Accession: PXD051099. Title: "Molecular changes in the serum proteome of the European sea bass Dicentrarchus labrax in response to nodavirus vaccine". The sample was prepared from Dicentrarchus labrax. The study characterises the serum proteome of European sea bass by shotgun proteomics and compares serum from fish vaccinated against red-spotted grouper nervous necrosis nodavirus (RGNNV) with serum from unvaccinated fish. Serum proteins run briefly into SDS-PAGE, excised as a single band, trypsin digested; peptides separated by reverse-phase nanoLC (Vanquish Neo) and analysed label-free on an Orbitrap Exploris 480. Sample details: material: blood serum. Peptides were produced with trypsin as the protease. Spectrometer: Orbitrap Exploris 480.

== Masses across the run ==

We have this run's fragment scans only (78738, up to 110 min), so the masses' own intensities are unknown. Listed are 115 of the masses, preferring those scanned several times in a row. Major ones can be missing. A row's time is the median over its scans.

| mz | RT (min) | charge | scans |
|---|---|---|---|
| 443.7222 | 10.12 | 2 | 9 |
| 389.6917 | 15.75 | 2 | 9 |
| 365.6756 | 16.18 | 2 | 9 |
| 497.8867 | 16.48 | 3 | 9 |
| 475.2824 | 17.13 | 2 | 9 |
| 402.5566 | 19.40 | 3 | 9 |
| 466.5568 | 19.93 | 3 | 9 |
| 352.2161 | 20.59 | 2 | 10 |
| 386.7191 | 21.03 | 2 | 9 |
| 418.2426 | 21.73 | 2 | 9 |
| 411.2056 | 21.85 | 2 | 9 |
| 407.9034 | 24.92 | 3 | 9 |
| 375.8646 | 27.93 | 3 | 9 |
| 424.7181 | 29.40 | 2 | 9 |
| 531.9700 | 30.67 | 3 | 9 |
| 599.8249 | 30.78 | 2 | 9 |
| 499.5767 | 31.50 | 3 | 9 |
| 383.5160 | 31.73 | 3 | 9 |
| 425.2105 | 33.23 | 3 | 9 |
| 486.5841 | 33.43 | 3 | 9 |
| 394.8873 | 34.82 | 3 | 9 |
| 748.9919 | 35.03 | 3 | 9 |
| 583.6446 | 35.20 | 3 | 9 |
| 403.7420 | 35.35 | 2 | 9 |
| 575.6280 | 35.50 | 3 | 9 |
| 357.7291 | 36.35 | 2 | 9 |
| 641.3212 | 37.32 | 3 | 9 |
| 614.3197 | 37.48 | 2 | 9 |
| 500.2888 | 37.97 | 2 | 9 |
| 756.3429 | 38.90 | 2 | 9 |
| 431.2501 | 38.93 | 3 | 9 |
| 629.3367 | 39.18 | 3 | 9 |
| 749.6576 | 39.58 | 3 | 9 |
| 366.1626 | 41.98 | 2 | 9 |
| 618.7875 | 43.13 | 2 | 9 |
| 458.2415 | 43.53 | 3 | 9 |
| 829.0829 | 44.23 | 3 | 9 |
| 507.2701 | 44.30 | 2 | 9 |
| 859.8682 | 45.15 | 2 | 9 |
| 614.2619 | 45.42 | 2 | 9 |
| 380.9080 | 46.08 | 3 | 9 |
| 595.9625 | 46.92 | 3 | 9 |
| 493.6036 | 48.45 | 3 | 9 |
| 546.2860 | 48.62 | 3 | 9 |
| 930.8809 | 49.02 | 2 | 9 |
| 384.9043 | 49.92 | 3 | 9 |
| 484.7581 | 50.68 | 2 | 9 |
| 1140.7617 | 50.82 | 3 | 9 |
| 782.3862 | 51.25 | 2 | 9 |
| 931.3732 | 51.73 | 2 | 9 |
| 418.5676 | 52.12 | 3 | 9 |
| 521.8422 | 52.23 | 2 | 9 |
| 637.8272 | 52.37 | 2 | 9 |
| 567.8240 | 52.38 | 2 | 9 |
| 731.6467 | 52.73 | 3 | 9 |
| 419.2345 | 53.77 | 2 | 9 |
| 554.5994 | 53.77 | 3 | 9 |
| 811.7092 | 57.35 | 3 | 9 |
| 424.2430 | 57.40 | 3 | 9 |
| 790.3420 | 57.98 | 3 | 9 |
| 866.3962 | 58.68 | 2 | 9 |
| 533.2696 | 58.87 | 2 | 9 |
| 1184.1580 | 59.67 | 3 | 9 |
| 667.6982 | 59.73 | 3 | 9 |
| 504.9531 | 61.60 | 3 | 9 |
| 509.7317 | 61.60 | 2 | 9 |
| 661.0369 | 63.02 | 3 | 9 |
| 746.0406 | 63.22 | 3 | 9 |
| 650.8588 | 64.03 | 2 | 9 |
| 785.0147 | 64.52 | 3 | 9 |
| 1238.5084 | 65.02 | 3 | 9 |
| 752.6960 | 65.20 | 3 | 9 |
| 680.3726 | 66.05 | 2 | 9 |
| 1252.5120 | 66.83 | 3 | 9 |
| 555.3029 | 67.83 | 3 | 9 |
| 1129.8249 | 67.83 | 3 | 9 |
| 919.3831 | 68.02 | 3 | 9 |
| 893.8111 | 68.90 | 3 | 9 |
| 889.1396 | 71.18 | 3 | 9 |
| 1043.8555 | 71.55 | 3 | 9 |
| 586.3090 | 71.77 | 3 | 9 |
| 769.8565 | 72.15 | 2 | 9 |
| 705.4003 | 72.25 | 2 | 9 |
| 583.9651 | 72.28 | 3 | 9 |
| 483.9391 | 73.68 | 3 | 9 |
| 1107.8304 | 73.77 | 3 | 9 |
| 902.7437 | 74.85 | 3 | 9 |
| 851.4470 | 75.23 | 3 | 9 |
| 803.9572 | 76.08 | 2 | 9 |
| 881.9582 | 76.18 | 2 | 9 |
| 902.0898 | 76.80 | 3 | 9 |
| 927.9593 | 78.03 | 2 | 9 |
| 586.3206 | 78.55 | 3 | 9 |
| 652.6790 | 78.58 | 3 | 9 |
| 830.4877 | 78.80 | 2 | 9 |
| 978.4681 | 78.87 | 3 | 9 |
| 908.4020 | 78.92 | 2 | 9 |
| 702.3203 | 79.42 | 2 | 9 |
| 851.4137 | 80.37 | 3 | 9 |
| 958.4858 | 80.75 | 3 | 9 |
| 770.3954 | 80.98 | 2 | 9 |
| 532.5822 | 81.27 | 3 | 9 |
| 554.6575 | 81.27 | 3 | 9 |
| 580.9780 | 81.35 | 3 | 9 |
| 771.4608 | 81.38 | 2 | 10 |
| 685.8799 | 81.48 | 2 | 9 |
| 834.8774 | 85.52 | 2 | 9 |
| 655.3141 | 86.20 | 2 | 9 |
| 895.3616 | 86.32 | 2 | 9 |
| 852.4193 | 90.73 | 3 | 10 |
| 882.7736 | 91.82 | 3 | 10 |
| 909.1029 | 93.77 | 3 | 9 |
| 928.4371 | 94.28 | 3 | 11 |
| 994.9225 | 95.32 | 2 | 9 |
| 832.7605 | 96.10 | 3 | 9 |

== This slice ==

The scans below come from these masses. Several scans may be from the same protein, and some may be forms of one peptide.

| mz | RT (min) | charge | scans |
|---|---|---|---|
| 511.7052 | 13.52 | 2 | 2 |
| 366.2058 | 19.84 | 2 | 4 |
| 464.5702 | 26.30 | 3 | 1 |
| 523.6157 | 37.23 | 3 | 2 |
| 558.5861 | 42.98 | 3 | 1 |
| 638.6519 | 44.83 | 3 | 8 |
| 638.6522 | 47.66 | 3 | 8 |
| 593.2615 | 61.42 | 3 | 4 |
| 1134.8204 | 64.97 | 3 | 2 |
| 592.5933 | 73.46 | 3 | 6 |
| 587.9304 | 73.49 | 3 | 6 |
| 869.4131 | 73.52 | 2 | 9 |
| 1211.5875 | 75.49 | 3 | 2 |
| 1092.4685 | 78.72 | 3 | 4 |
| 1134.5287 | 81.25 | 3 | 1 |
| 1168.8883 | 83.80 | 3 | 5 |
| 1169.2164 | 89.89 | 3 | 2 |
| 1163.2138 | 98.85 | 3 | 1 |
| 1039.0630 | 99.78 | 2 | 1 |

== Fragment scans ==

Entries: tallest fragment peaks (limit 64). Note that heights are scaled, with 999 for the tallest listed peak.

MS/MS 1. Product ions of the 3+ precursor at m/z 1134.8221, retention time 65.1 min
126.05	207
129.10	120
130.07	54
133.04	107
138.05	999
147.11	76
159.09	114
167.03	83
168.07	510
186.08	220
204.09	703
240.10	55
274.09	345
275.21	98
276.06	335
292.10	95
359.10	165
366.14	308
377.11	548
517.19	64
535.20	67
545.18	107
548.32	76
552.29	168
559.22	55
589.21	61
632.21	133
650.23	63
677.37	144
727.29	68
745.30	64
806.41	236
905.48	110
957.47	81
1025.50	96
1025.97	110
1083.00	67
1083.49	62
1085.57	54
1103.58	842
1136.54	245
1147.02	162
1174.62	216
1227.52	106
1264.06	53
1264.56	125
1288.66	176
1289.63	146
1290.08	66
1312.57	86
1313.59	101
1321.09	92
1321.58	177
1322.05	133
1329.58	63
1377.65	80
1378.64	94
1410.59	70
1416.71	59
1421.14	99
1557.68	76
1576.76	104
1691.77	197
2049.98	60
Peak labels: b3 at 377.11; b2 at 276.06; y6 at 806.41; b3-H2O at 359.10; y5 at 677.37; b5-H2O at 632.21; y1-H2O at 129.10; imm(W) at 159.09; y7 at 905.48; a1 at 133.04; b4-H2O at 545.18; y2 at 275.21; y4 at 548.32; y1 at 147.11; b6-H2O at 745.30; b5 at 650.23
Peptide matches:
1. C(+57.02)DTWSINSM(+15.99)GADGTTVDC(+57.02)RN(+0.98)APAVEEC(+57.02)LKK	toss-up, 55%
2. C(+57.02)DTWSIN(+0.98)SM(+15.99)GADGTTVDC(+57.02)RNAPAVEEC(+57.02)LKK	long shot, 30%
3. C(+57.02)DTWSINSM(+15.99)GADGTTVDC(+57.02)RNAPAVEEC(+57.02)LKK via the M+1 peak	long shot, 5%
From: a variant or close relative of Serotransferrin (A0A8C4EEN9)

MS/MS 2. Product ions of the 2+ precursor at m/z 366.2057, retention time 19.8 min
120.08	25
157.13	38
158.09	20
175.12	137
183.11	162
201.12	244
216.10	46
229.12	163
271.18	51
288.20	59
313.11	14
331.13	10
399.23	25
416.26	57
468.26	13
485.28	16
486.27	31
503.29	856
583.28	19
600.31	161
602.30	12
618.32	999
Peak labels: y6 at 618.32; y5 at 503.29; a2 at 201.12; b2 at 229.12; y6-H2O at 600.31; y1 at 175.12; y2 at 288.20; y4 at 416.26; y2-NH3 at 271.18; SGA internal at 216.10; y5-NH3 at 486.27; y4-NH3 at 399.23; y1-NH3 at 158.09; y5-H2O at 485.28; DSGA internal at 331.13
Peptide matches:
1. IDSGALR	very likely, 95%
From: SLIT and NTRK-like family, member 3b (LOC127361386, A0A8C4F569)

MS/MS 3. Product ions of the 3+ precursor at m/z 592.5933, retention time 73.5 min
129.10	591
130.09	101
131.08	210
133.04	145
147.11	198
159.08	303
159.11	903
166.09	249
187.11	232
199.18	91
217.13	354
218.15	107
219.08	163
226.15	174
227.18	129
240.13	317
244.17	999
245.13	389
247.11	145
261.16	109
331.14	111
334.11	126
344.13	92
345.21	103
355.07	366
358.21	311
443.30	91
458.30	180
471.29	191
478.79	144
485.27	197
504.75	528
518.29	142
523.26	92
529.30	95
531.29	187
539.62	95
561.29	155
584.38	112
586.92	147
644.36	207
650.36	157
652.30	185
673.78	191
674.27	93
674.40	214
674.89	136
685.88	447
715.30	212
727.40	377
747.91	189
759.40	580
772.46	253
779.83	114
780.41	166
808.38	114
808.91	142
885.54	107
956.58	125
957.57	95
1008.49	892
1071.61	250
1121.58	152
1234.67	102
Peak labels: y1-H2O at 129.10; y1 at 147.11; y11(2+) at 673.78; prec-NH3(3+) at 586.92; a1 at 133.04; y14(2+) at 808.38; b3 at 331.14; y2 at 218.15; y1-NH3 at 130.09
Peptide matches:
1. C(+57.02)GLVPVMVEQYDEAK with a calcium ion in place of two protons (+37.947 Da) (unlocalised)	toss-up, 40%
From: a variant or close relative of Serotransferrin (A0A8C4EEN9), if the peptide is right

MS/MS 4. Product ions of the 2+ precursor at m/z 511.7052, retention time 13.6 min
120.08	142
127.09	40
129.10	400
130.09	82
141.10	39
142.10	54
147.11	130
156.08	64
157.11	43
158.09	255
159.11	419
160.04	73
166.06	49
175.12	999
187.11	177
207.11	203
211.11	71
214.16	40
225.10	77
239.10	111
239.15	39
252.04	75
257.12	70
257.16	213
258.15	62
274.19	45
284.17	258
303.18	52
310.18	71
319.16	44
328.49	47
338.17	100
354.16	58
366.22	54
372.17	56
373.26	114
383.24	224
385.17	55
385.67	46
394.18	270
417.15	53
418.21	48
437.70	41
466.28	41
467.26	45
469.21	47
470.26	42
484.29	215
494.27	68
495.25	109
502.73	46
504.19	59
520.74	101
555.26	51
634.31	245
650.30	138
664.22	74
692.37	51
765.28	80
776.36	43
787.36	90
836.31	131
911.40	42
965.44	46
Peak labels: a2 at 159.11; b2 at 187.11; y7 at 836.31; y5 at 664.22; y1 at 156.08; b3 at 258.15; y4 at 504.19; y3 at 417.15
Peptide matches:
1. SVATC(+57.02)SC(+57.02)TH	very likely, 90%
From: Fibrinogen C-terminal domain-containing protein (LOC127355608, A0A8C4DLX5)

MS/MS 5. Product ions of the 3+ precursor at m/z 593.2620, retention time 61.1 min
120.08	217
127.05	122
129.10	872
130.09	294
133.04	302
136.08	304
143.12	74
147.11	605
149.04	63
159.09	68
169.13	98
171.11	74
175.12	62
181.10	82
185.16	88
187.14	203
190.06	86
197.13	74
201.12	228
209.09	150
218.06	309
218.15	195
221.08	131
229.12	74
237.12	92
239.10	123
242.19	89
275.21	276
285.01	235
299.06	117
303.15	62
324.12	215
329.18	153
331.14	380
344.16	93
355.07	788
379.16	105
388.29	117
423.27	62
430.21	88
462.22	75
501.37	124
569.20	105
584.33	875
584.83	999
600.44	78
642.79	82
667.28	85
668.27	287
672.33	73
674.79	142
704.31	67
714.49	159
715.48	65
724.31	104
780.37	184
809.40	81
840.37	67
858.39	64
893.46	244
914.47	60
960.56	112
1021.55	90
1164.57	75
Peak labels: y1-H2O at 129.10; y1 at 147.11; b3 at 331.14; b2 at 218.06; imm(Y) at 136.08; a1 at 133.04; y1-NH3 at 130.09; y2-NH3 at 201.12; y2 at 218.15; y3-H2O at 329.18; y11(2+) at 674.79; PVM(+15.99) internal at 344.16; b4 at 430.21; a2 at 190.06; y11-CH4SO(2+) at 642.79; y4 at 462.22; a3 at 303.15
Peptide matches:
1. C(+57.02)GLVPVM(+15.99)VEQYDEAK with an aluminium ion in place of three protons (+23.958 Da); the site is not settled	toss-up, 40%
From: a variant or close relative of Serotransferrin (A0A8C4EEN9), if the peptide is right

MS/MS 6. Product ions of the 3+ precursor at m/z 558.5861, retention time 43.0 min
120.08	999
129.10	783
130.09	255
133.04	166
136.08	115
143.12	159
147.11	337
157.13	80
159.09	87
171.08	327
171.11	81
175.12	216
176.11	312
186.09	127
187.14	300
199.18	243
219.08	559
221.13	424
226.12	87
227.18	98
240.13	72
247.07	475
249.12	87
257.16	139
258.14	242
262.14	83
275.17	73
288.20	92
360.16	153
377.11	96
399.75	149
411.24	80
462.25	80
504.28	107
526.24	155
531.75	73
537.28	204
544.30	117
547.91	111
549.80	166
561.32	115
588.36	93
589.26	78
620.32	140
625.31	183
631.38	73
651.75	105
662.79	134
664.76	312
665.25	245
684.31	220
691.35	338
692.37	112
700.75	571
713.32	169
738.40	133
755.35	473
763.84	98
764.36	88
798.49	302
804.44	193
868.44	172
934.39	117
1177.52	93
Peak labels: imm(F) at 120.08; y1-H2O at 129.10; a2 at 221.13; y1 at 147.11; y1-NH3 at 130.09; y11(2+) at 713.32; y10(2+) at 662.79; y7 at 934.39; y12(2+) at 763.84; y9 at 1177.52; imm(W) at 159.09; b2 at 249.12; y2 at 262.14; y9(2+) at 589.26; y8(2+) at 531.75
Peptide matches:
1. FTTFDKDQDQWDK	near certain, 99%
From: Fibrinogen C-terminal domain-containing protein (LOC127355608, A0A8C4DLX5)
Likely interfering peptide: DMLAM(+15.99)AQYR [z=2] - y1 at 175.12; b2 at 247.07; b3 at 360.16; y4 at 537.28; y5 at 684.31; y6 at 755.35; y7 at 868.44

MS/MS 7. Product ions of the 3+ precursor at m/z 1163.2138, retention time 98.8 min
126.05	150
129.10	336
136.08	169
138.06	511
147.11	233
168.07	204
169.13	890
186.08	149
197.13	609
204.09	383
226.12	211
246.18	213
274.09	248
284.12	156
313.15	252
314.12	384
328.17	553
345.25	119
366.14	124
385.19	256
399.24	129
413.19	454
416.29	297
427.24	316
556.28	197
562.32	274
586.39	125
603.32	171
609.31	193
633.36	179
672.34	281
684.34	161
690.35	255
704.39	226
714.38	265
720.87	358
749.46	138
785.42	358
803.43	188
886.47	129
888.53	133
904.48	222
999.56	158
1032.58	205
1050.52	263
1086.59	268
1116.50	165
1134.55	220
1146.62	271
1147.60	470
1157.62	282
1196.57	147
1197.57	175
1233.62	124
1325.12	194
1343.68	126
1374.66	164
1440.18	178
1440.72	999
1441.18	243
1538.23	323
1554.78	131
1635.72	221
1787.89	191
Peak labels: y14 at 1440.72; PVM internal at 328.17; b4 at 413.19; b3 at 314.12; y14(2+) at 720.87; y1-H2O at 129.10; y28(2+) at 1538.23; VPVM internal at 427.24; y4 at 416.29; y11 at 1157.62; y13(2+) at 672.34; y10 at 1086.59; a4 at 385.19; y1 at 147.11; y2 at 246.18; PVMVE internal at 556.28; y24(2+) at 1325.12; b6 at 609.31; y26(2+) at 1440.18; imm(Y) at 136.08; y25(2+) at 1374.66; PVMVEQ internal at 684.34; y9 at 999.56; PGE internal at 284.12; y22(2+) at 1196.57; y7 at 749.46; y15 at 1554.78; y13 at 1343.68; y6 at 586.39; y3 at 345.25
Peptide matches:
1. C(+39.99)GLVPVMVEQYDEAKC(+57.02)ANPGEASSYYAVAVVK	likely, 70%
From: Serotransferrin (C3TVB1), if the peptide is right

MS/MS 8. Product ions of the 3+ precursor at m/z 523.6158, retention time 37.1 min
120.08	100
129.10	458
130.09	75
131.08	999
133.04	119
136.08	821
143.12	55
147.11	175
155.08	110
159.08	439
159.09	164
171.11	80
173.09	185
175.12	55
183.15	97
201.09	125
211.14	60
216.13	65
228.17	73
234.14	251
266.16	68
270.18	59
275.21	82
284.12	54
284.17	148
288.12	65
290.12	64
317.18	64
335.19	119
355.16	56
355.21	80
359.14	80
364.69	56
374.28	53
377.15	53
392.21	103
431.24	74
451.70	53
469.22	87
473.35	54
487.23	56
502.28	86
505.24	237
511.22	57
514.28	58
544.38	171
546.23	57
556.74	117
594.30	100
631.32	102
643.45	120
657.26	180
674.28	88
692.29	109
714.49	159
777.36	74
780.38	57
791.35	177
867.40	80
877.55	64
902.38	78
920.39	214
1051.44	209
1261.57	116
Peak labels: imm(Y) at 136.08; y1-H2O at 129.10; y1 at 147.11; y5 at 544.38; y7 at 714.49; y6 at 643.45; b2 at 155.08; b7 at 692.29; b7-H2O at 674.28; y2 at 275.21; y1-NH3 at 130.09; EAS internal at 288.12; y8 at 877.55; VAV internal at 270.18; b6-H2O at 511.22; b4 at 355.16; b3 at 284.12; y4 at 473.35; y3 at 374.28
Peptide matches:
1. PGEASSYYAVAVVKK	near certain, 99%
From: a variant or close relative of Serotransferrin (A0A8C4EEN9)

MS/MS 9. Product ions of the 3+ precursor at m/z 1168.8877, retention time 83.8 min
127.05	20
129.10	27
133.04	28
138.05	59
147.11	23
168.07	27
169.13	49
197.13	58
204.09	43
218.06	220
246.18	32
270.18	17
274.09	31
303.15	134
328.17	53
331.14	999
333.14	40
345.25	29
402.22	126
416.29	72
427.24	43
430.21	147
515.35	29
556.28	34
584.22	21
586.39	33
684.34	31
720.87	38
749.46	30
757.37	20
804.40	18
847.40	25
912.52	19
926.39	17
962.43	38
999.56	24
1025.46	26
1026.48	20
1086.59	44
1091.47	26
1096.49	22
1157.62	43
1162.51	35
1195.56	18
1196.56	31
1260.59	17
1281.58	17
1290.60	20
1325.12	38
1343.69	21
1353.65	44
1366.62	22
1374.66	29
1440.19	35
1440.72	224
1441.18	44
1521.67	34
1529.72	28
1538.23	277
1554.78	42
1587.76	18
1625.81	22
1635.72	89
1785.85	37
Peak labels: b3 at 331.14; y28(2+) at 1538.23; y14 at 1440.72; b2 at 218.06; b4 at 430.21; a3 at 303.15; a4 at 402.22; y4 at 416.29; VP internal at 197.13; PVM internal at 328.17; VP-CO internal at 169.13; y10 at 1086.59; VPVM internal at 427.24; y11 at 1157.62; y15 at 1554.78; y14(2+) at 720.87; y24(2+) at 1325.12; y17 at 1785.85; PVMVE internal at 556.28; y6 at 586.39; y2 at 246.18; PVMVEQ internal at 684.34; y22(2+) at 1196.56; y7 at 749.46; y25(2+) at 1374.66; y3 at 345.25; y5 at 515.35; a1 at 133.04; y28-NH3(2+) at 1529.72; y1-H2O at 129.10; y9 at 999.56; y1 at 147.11; y16 at 1625.81; y13 at 1343.69; b7 at 757.37; y8 at 912.52; y29(2+) at 1587.76; GLV internal at 270.18; y23(2+) at 1260.59
Peptide matches:
1. C(+57.02)GLVPVMVEQYDEAKC(+57.02)ANPGEASSYYAVAVVK	near certain, 99%
From: Serotransferrin (C3TVB1)

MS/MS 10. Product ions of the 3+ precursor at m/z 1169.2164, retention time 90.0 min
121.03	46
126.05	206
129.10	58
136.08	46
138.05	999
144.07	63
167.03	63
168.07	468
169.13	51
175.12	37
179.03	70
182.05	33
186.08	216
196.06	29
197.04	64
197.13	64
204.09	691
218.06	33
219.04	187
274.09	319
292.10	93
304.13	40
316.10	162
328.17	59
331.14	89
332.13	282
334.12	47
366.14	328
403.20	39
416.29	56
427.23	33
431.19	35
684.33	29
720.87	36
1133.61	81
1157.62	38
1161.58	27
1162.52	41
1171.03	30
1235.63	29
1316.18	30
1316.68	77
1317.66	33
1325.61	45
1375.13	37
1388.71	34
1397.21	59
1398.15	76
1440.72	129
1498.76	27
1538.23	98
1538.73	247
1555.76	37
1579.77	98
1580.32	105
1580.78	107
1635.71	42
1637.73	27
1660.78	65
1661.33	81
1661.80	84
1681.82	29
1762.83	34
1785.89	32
Against scan 9, the neutral mass is about 0.99 Da heavier. Shared peaks include scan 9's b2, b3, y4, y11, y14 and y14(2+). Moved by the same mass, divided by the ion's charge: that scan's y15 to 1555.76, y24(2+) to 1325.61, y25(2+) to 1375.13, y28(2+) to 1538.73.
Peak labels: y28(2+) at 1538.73; y14 at 1440.72; b3 at 331.14; y1-H2O at 129.10; y4 at 416.29; imm(Y) at 136.08; y24(2+) at 1325.61; y11 at 1157.62; y25(2+) at 1375.13; y15 at 1555.76; y14(2+) at 720.87; b2 at 218.06
Peptide matches:
1. C(+57.02)GLVPVMVEQYDEAKC(+57.02)AN(+0.98)PGEASSYYAVAVVK	likely, 80%
2. C(+57.02)GLVPVMVEQ(+0.98)YDEAKC(+57.02)ANPGEASSYYAVAVVK	long shot, 5%
From: Serotransferrin (C3TVB1)

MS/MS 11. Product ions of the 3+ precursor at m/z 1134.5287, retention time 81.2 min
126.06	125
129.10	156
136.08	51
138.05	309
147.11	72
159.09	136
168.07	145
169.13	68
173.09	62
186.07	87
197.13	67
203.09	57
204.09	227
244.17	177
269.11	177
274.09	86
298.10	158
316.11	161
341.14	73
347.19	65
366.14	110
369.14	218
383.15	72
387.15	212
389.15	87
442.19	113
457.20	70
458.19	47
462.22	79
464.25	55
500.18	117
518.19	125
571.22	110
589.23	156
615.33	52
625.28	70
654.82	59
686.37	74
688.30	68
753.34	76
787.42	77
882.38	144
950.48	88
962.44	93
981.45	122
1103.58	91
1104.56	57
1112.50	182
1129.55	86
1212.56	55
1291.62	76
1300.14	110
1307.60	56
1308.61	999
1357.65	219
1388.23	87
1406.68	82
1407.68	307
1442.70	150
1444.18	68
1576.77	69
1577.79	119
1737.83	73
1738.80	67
Peak labels: y11 at 1308.61; y12 at 1407.68; y25(2+) at 1357.65; b4-H2O at 369.14; b4 at 387.15; y9 at 1112.50; b3 at 316.11; b3-H2O at 298.10; y1-H2O at 129.10; b6 at 589.23; y27(2+) at 1442.70; y7 at 882.38; b5 at 518.19; y8 at 981.45; y14 at 1577.79; b5-H2O at 500.18; y24(2+) at 1300.14; b6-H2O at 571.22; ADAM internal at 389.15; y20(2+) at 1129.55; y4 at 462.22; y6 at 753.34; y24-NH3(2+) at 1291.62; y15 at 1737.83; y1 at 147.11; y5 at 625.28; VP-CO internal at 169.13; b7 at 688.30; VP internal at 197.13; y3 at 347.19; a2 at 173.09; y11(2+) at 654.82; AM internal at 203.09; imm(Y) at 136.08
Peptide matches:
1. EADAMAVDGGQVYTAGKC(+57.02)GLVPVMVEQYDEAK	near certain, 99%
From: a variant or close relative of Serotransferrin (A0A8C4EEN9)

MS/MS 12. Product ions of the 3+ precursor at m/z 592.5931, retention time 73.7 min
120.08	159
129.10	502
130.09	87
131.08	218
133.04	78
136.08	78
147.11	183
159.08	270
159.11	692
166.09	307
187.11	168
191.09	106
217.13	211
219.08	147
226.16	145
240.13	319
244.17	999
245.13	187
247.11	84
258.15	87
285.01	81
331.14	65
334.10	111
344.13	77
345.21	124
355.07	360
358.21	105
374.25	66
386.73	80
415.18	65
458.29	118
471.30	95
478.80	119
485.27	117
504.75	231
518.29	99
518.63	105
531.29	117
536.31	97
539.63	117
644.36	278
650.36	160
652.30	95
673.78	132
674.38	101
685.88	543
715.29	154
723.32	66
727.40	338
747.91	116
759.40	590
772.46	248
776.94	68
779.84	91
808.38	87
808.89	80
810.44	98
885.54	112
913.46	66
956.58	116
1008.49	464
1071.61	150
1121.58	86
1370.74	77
Peak labels: y1-H2O at 129.10; y1 at 147.11; y11(2+) at 673.78; y14(2+) at 808.38; y1-NH3 at 130.09; imm(Y) at 136.08; a1 at 133.04; y12(2+) at 723.32; b3 at 331.14
Peptide matches:
1. C(+57.02)GLVPVMVEQYDEAK, carrying a calcium ion in place of two protons (+37.947 Da) at an undetermined site	long shot, 35%
From: a variant or close relative of Serotransferrin (A0A8C4EEN9), if the peptide is right

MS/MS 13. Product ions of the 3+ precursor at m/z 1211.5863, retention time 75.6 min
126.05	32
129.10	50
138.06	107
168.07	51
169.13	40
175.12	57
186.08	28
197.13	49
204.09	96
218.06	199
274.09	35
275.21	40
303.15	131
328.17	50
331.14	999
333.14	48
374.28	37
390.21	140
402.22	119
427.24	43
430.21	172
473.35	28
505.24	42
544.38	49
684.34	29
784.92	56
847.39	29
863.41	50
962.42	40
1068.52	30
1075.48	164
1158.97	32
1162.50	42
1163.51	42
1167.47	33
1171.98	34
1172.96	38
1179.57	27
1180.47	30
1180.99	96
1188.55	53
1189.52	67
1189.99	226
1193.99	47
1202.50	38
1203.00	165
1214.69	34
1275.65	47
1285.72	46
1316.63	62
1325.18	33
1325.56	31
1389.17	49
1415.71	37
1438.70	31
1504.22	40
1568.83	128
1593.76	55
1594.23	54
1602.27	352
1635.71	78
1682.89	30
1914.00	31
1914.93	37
Against scan 9, the neutral mass is about 128.10 Da heavier. Shared peaks include scan 9's b2, b3 and b4. Shifted by that mass: that scan's y1 to 275.21 (y2 here), y2 to 374.28 (y3 here), y3 to 473.35 (y4 here), y4 to 544.38 (y5 here), y10 to 1214.69 (y11 here).
Peak labels: b3 at 331.14; y29(2+) at 1602.27; b2 at 218.06; b4 at 430.21; a3 at 303.15; y15 at 1568.83; a4 at 402.22; y15(2+) at 784.92; y29-NH3(2+) at 1593.76; PVM internal at 328.17; y1-H2O at 129.10; y25(2+) at 1389.17; y5 at 544.38; VP internal at 197.13; y12 at 1285.72; VPVM internal at 427.24; y2 at 275.21; y27(2+) at 1504.22; VP-CO internal at 169.13; y3 at 374.28; y11 at 1214.69; y26(2+) at 1438.70; y16 at 1682.89; PVMVEQ internal at 684.34; y4 at 473.35
Peptide matches:
1. C(+57.02)GLVPVMVEQYDEAKC(+57.02)ANPGEASSYYAVAVVKK	very likely, 90%
From: Serotransferrin (C3TVB1)

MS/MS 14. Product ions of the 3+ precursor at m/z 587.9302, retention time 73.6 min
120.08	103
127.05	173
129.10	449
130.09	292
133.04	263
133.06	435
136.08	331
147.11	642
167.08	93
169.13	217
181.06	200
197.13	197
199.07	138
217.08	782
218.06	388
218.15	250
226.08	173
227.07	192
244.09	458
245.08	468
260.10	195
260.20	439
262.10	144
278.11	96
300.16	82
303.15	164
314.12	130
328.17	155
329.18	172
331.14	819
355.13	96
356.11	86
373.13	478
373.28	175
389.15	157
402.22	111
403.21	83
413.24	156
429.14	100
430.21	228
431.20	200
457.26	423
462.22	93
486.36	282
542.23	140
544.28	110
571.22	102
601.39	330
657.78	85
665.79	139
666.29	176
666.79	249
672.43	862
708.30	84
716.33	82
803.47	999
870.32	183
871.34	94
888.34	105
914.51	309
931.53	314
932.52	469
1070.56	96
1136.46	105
Relative to scan 9, this peptide measures about 1742.87 Da lighter. Shared peaks include that scan's b2, b3, b4 and y1. Shifted by that mass, divided by the ion's charge: that scan's y23(2+) to 389.15 (y6(2+) here), y28(2+) to 666.79 (y11(2+) here), y29(2+) to 716.33 (y12(2+) here).
Peak labels: b3 at 331.14; y1 at 147.11; y1-H2O at 129.10; b2 at 218.06; imm(Y) at 136.08; y1-NH3 at 130.09; a1 at 133.04; y2 at 218.15; y11(2+) at 666.79; b4 at 430.21; y3-H2O at 329.18; a3 at 303.15; y6(2+) at 389.15; PVM internal at 328.17; a4 at 402.22; y7-H2O at 888.34; y9 at 1136.46; y11-H2O(2+) at 657.78; y12(2+) at 716.33
Peptide matches:
1. C(+57.02)GLVPVMVEQYDEAK with an aluminium ion in place of three protons (+23.958 Da) (unlocalised)	very likely, 90%
From: a variant or close relative of Serotransferrin (A0A8C4EEN9)

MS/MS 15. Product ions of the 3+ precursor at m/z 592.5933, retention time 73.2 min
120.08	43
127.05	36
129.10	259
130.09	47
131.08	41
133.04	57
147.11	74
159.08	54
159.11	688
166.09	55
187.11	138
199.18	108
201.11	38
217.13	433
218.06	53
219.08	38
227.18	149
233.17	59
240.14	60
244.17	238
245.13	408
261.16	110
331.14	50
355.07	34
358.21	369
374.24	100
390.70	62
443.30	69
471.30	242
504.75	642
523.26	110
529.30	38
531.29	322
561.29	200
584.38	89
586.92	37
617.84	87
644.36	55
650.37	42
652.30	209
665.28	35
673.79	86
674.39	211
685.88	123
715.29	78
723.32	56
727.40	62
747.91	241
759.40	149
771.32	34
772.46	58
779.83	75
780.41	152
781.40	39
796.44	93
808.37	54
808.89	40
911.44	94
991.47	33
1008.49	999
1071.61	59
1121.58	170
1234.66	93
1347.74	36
Peak labels: y1-H2O at 129.10; y11(2+) at 673.79; y1 at 147.11; a1 at 133.04; y12(2+) at 723.32; y14(2+) at 808.37; b2 at 218.06; b3 at 331.14; y1-NH3 at 130.09; prec-NH3(3+) at 586.92; y11-NH3(2+) at 665.28
Peptide matches:
1. C(+57.02)GLVPVMVEQYDEAK and a calcium ion in place of two protons (+37.947 Da), position not fixed by the fragments	long shot, 25%
From: a variant or close relative of Serotransferrin (A0A8C4EEN9), if the peptide is right

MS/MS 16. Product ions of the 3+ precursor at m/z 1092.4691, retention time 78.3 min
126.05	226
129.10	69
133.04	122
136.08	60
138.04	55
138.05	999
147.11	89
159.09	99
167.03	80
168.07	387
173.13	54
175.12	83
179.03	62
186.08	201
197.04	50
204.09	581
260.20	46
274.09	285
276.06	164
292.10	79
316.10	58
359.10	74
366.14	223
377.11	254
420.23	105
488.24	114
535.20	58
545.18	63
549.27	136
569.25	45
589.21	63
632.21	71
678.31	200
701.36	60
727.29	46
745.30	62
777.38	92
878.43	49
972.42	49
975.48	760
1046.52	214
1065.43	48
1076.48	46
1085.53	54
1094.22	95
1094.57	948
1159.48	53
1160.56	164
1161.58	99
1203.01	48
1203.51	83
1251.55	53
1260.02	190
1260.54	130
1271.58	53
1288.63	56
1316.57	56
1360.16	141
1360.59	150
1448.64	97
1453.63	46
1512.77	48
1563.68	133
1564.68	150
Peak labels: b3 at 377.11; y5 at 678.31; b2 at 276.06; y4 at 549.27; a1 at 133.04; y3 at 420.23; imm(W) at 159.09; y6 at 777.38; y1 at 147.11; b3-H2O at 359.10; b5-H2O at 632.21; y1-H2O at 129.10; b4-H2O at 545.18; b6-H2O at 745.30; y2 at 260.20
Peptide matches:
1. C(+57.02)DTWSINSM(+15.99)GADGTTVDC(+57.02)RNAPAVEEC(+57.02)LK via the M+2 peak	very likely, 85%
From: a variant or close relative of Serotransferrin (A0A8C4EEN9)

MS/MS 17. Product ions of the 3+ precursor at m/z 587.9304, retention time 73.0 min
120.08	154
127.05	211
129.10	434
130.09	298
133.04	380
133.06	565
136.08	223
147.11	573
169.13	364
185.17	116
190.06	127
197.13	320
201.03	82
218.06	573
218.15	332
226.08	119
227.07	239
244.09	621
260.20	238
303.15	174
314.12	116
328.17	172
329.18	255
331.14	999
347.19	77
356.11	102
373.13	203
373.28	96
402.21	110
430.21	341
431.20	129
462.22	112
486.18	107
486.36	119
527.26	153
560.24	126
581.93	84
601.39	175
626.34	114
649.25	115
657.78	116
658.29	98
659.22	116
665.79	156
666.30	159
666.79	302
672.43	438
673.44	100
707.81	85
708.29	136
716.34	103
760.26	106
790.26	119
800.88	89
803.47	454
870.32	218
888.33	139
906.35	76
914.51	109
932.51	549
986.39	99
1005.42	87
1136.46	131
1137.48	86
Same precursor as scan 14. The peaks in common include that scan's b2, b3, b4, y1, y2, y9, y11(2+) and y12(2+).
Peak labels: b3 at 331.14; y1 at 147.11; b2 at 218.06; y1-H2O at 129.10; a1 at 133.04; VP-CO internal at 169.13; b4 at 430.21; y2 at 218.15; VP internal at 197.13; y11(2+) at 666.79; y1-NH3 at 130.09; y3-H2O at 329.18; imm(Y) at 136.08; a3 at 303.15; PVM internal at 328.17; b5 at 527.26; y7-H2O at 888.33; y9 at 1136.46; a2 at 190.06; y11-H2O(2+) at 657.78; y5 at 649.25; b6 at 626.34; y4 at 486.18; y6-NH3 at 760.26; y12(2+) at 716.34; y8 at 1005.42; y12-NH3(2+) at 707.81; prec-H2O(3+) at 581.93; y3 at 347.19; y7 at 906.35
Peptide matches:
1. C(+57.02)GLVPVMVEQYDEAK with an aluminium ion in place of three protons (+23.958 Da) (unlocalised)	very likely, 90%
From: a variant or close relative of Serotransferrin (A0A8C4EEN9)

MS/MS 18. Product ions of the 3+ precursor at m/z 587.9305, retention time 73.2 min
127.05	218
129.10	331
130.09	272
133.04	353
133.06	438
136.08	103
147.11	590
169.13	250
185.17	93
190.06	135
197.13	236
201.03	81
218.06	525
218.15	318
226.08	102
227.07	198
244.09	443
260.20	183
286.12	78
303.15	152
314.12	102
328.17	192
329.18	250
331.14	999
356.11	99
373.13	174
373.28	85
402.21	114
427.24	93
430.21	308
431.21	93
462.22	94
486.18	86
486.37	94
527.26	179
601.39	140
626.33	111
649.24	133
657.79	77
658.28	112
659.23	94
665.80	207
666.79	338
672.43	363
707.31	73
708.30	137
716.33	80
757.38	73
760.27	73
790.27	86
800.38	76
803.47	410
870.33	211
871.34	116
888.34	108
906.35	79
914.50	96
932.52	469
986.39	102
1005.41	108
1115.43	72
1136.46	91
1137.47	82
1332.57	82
The same precursor as scan 17 and at about the same time. A modification may sit on another residue here, which would move the fragments between the two sites. The peaks in common include scan 17's b6, y1, y2, y7, y8, y9, y11(2+) and y12(2+).
Peak labels: b3 at 331.14; y1 at 147.11; b2 at 218.06; a1 at 133.04; y11(2+) at 666.79; y1-H2O at 129.10; y2 at 218.15; b4 at 430.21; y1-NH3 at 130.09; y3-H2O at 329.18; VP-CO internal at 169.13; VP internal at 197.13; PVM internal at 328.17; b5 at 527.26; a3 at 303.15; PVMVE(+23.96)Q internal at 708.30; a2 at 190.06; a4 at 402.21; y11-NH3(2+) at 658.28; b6 at 626.33; y7-H2O at 888.34; y8 at 1005.41; imm(Y) at 136.08; y4 at 462.22; VPVM internal at 427.24; y9 at 1136.46; y11 at 1332.57; y12(2+) at 716.33; y7 at 906.35; y11-H2O(2+) at 657.79; b7 at 757.38
Peptide matches:
1. C(+57.02)GLVPVMVEQYDEAK + an aluminium ion in place of three protons (+23.958 Da) (site open)	very likely, 90%
From: a variant or close relative of Serotransferrin (A0A8C4EEN9)

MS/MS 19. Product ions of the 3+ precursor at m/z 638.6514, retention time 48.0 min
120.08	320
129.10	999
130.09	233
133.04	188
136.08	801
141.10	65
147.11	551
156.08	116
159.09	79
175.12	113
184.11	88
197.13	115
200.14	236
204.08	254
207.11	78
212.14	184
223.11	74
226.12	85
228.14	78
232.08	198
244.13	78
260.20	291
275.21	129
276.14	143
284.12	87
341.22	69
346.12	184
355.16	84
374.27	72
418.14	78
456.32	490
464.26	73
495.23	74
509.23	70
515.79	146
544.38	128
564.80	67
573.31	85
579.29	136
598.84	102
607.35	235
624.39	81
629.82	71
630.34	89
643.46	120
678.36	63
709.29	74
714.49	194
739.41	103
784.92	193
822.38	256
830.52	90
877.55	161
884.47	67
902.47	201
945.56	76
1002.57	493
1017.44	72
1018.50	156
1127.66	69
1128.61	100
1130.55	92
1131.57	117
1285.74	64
Relative to scan 8, the neutral mass is about 345.11 Da heavier. Recurring here: scan 8's y1, y2, y3, y5, y6, y7 and y8.
Peak labels: y1-H2O at 129.10; imm(Y) at 136.08; y1 at 147.11; y4-NH3 at 456.32; a2 at 204.08; y1-NH3 at 130.09; b2 at 232.08; y7 at 714.49; y15(2+) at 784.92; a1 at 133.04; b3 at 346.12; y8 at 877.55; y2 at 275.21; y5 at 544.38; y6 at 643.46; y11-H2O(2+) at 598.84; PGE internal at 284.12; PGEA internal at 355.16; y3 at 374.27; AVAV internal at 341.22; y10 at 1127.66
Peptide matches:
1. C(+57.02)ANPGEASSYYAVAVVKK	near certain, 99%
From: a variant or close relative of Serotransferrin (A0A8C4EEN9)

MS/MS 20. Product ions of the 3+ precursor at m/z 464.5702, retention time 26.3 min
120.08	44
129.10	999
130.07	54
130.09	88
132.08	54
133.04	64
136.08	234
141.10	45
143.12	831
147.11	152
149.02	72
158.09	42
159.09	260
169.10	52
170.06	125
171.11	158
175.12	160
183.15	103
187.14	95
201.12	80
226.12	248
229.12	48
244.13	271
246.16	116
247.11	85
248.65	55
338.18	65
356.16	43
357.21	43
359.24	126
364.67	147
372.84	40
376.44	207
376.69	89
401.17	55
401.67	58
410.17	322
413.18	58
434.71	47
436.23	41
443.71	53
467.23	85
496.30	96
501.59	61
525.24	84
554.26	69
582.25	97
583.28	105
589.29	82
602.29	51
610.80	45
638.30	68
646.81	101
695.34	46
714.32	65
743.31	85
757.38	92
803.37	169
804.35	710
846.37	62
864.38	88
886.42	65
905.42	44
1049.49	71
Peak labels: imm(Y) at 136.08; y1 at 175.12; y3 at 359.24; y2 at 246.16; y4 at 496.30; a2 at 187.14; y6 at 757.38; y8(2+) at 525.24; y9(2+) at 589.29; y8 at 1049.49; y7 at 886.42; imm(C(cam)) at 133.04; y4(2+) at 248.65; y7(2+) at 443.71; y7-H2O(2+) at 434.71; y1-NH3 at 158.09
Peptide matches:
1. ITKYETC(+57.02)HLAR	very likely, 90%
From: a variant or close relative of Serotransferrin (A0A8C4EEN9)

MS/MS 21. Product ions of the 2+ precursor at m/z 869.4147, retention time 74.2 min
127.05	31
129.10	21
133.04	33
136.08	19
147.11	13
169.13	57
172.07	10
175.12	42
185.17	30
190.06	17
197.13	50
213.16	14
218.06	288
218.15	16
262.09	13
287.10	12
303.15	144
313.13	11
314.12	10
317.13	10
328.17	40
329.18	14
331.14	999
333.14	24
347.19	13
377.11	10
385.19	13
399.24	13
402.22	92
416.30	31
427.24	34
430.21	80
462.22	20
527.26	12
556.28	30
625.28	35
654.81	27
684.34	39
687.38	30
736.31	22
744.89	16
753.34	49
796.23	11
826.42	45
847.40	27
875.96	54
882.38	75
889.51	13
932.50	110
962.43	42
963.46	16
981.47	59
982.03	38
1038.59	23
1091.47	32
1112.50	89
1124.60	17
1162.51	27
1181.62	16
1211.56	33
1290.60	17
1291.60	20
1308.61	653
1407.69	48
Against scan 14, this peptide measures about 23.95 Da lighter. Shared peaks include scan 14's b2, b3, b4, y1 and y2. Shifted by that mass, divided by the ion's charge: that scan's y9 to 1112.50, y11(2+) to 654.81.
Peak labels: b3 at 331.14; y11 at 1308.61; b2 at 218.06; a3 at 303.15; a4 at 402.22; y9 at 1112.50; b4 at 430.21; y7 at 882.38; VP-CO internal at 169.13; VP internal at 197.13; y6 at 753.34; y12 at 1407.69; PVM internal at 328.17; PVMVEQ internal at 684.34; y5 at 625.28; VPVM internal at 427.24; a1 at 133.04; y10 at 1211.56; LV-CO internal at 185.17; PVMVE internal at 556.28; y11(2+) at 654.81; y6-NH3 at 736.31; y1-H2O at 129.10; y11-NH3 at 1291.60; y4 at 462.22; imm(Y) at 136.08; y11-H2O at 1290.60; a2 at 190.06; y2 at 218.15; y3-H2O at 329.18; LV internal at 213.16; y1 at 147.11; y3 at 347.19; b5 at 527.26; b3-H2O at 313.13
Peptide matches:
1. C(+57.02)GLVPVMVEQYDEAK	near certain, 99%
From: a variant or close relative of Serotransferrin (A0A8C4EEN9)

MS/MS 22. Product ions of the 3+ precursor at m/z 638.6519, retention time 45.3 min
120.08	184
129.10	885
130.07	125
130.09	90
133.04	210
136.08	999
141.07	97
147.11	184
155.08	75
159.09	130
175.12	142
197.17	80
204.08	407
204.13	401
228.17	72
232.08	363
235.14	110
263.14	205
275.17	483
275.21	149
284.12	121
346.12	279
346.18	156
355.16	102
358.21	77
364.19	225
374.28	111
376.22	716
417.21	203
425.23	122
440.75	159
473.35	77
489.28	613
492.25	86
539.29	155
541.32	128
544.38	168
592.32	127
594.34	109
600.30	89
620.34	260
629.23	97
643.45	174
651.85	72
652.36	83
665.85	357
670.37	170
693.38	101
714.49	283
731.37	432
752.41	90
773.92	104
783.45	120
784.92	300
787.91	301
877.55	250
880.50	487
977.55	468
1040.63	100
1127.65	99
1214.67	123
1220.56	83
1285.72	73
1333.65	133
Same precursor as scan 19, but 3 min earlier. The peaks in common include scan 19's y2, y3, y5, y6, y7, y8, y10 and y15(2+).
Peak labels: imm(Y) at 136.08; y1-H2O at 129.10; a2 at 204.08; b2 at 232.08; y15(2+) at 784.92; y7 at 714.49; b3 at 346.12; y8 at 877.55; a1 at 133.04; y1 at 147.11; y6 at 643.45; y5 at 544.38; y2 at 275.21; y11 at 1214.67; PGE internal at 284.12; y3 at 374.28; PGEA internal at 355.16; y10 at 1127.65; y1-NH3 at 130.09; y4 at 473.35; y12 at 1285.72
Peptide matches:
1. C(+57.02)ANPGEASSYYAVAVVKK	near certain, 99%
From: a variant or close relative of Serotransferrin (A0A8C4EEN9)

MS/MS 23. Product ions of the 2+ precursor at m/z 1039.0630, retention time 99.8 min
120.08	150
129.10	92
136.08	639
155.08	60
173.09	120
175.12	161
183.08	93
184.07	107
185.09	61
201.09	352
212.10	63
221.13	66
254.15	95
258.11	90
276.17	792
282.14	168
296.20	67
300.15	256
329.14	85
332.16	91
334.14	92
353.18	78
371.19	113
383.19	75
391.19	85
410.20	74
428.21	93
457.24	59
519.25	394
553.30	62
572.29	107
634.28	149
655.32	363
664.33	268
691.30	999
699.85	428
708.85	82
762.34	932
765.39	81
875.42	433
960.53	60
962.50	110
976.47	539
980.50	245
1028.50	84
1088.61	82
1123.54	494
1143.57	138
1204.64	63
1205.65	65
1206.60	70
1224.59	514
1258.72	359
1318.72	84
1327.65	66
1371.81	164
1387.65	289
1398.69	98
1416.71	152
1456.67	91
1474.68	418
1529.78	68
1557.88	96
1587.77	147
Peak labels: imm(Y) at 136.08; y11 at 1258.72; y12 at 1371.81; y1 at 175.12; y13 at 1557.88; y9 at 1088.61
Peptide matches:
1. VAGEYWLGLENILLLSMR	very likely, 85%
From: Fibrinogen C-terminal domain-containing protein (LOC127355608, A0A8C4DLX5)
Likely interfering peptide: EAVAGPLDNLYTTALLSYTFTLAGDQDTR [z=3] - b2 at 201.09; y2 at 276.17; b3 at 300.15; b4 at 371.19; y3 at 391.19; b5 at 428.21; y4 at 519.25; y5 at 634.28; y6 at 691.30; y7 at 762.34; y8 at 875.42; y9 at 976.47; b10 at 980.50; y10 at 1123.54; b11 at 1143.57; y11 at 1224.59; y12 at 1387.65; y13 at 1474.68; b15 at 1529.78; y14 at 1587.77

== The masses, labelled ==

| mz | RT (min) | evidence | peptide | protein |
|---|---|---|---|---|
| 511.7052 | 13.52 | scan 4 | SVATC(+57.02)SC(+57.02)TH | Fibrinogen C-terminal domain-containing protein (A0A8C4DLX5) |
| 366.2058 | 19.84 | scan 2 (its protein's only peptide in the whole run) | IDSGALR | SLIT and NTRK-like family, member 3b (A0A8C4F569) (rests on one peptide) |
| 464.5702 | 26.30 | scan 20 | ITKYETC(+57.02)HLAR | a variant or close relative of Serotransferrin (A0A8C4EEN9) |
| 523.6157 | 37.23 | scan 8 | PGEASSYYAVAVVKK | a variant or close relative of Serotransferrin (A0A8C4EEN9) |
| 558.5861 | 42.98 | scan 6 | FTTFDKDQDQWDK | Fibrinogen C-terminal domain-containing protein (A0A8C4DLX5) |
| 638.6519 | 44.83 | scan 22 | C(+57.02)ANPGEASSYYAVAVVKK | a variant or close relative of Serotransferrin (A0A8C4EEN9) |
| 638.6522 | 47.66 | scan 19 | C(+57.02)ANPGEASSYYAVAVVKK | a variant or close relative of Serotransferrin (A0A8C4EEN9) |
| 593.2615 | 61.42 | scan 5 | C(+57.02)GLVPVM(+15.99)VEQYDEAK + an aluminium ion in place of three protons (+23.958 Da) (site open) (only a guess) | a variant or close relative of Serotransferrin (A0A8C4EEN9), if the peptide is right |
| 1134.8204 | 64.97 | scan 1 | C(+57.02)DTWSINSM(+15.99)GADGTTVDC(+57.02)RN(+0.98)APAVEEC(+57.02)LKK (uncertain) | a variant or close relative of Serotransferrin (A0A8C4EEN9) |
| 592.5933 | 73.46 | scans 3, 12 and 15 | C(+57.02)GLVPVMVEQYDEAK and a calcium ion in place of two protons (+37.947 Da), position not fixed by the fragments (only a guess) | a variant or close relative of Serotransferrin (A0A8C4EEN9), if the peptide is right |
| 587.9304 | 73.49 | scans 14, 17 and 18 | C(+57.02)GLVPVMVEQYDEAK, carrying an aluminium ion in place of three protons (+23.958 Da) at an undetermined site | a variant or close relative of Serotransferrin (A0A8C4EEN9) |
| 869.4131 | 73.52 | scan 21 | C(+57.02)GLVPVMVEQYDEAK | a variant or close relative of Serotransferrin (A0A8C4EEN9) |
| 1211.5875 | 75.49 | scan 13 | C(+57.02)GLVPVMVEQYDEAKC(+57.02)ANPGEASSYYAVAVVKK | Serotransferrin (C3TVB1) |
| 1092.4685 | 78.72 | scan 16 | C(+57.02)DTWSINSM(+15.99)GADGTTVDC(+57.02)RNAPAVEEC(+57.02)LK via the M+2 peak | a variant or close relative of Serotransferrin (A0A8C4EEN9) |
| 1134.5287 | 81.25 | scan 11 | EADAMAVDGGQVYTAGKC(+57.02)GLVPVMVEQYDEAK | a variant or close relative of Serotransferrin (A0A8C4EEN9) |
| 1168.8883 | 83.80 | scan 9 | C(+57.02)GLVPVMVEQYDEAKC(+57.02)ANPGEASSYYAVAVVK | Serotransferrin (C3TVB1) |
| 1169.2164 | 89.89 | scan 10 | C(+57.02)GLVPVMVEQYDEAKC(+57.02)AN(+0.98)PGEASSYYAVAVVK (site uncertain) | Serotransferrin (C3TVB1) |
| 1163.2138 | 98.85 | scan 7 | C(+39.99)GLVPVMVEQYDEAKC(+57.02)ANPGEASSYYAVAVVK (uncertain) | Serotransferrin (C3TVB1), if the peptide is right |
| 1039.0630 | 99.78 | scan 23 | VAGEYWLGLENILLLSMR | Fibrinogen C-terminal domain-containing protein (A0A8C4DLX5) |

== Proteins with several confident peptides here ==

- Scans 1, 8, 11, 14, 16, 17, 18, 19, 20, 21 and 22: 7 peptides of Serotransferrin (A0A8C4EEN9) or of its close relatives. Scans 3, 5, 12 and 15 may belong here too.
- Scans 4, 6 and 23: 3 peptides of Fibrinogen C-terminal domain-containing protein (LOC127355608, A0A8C4DLX5). These scans cover residues 97-114, 171-183 and 241-249 of its 249 residues.
- Scans 9, 10 and 13: 2 peptides of Serotransferrin (C3TVB1). These scans cover residues 405-437 of its 691 residues. Scan 7 may belong here too.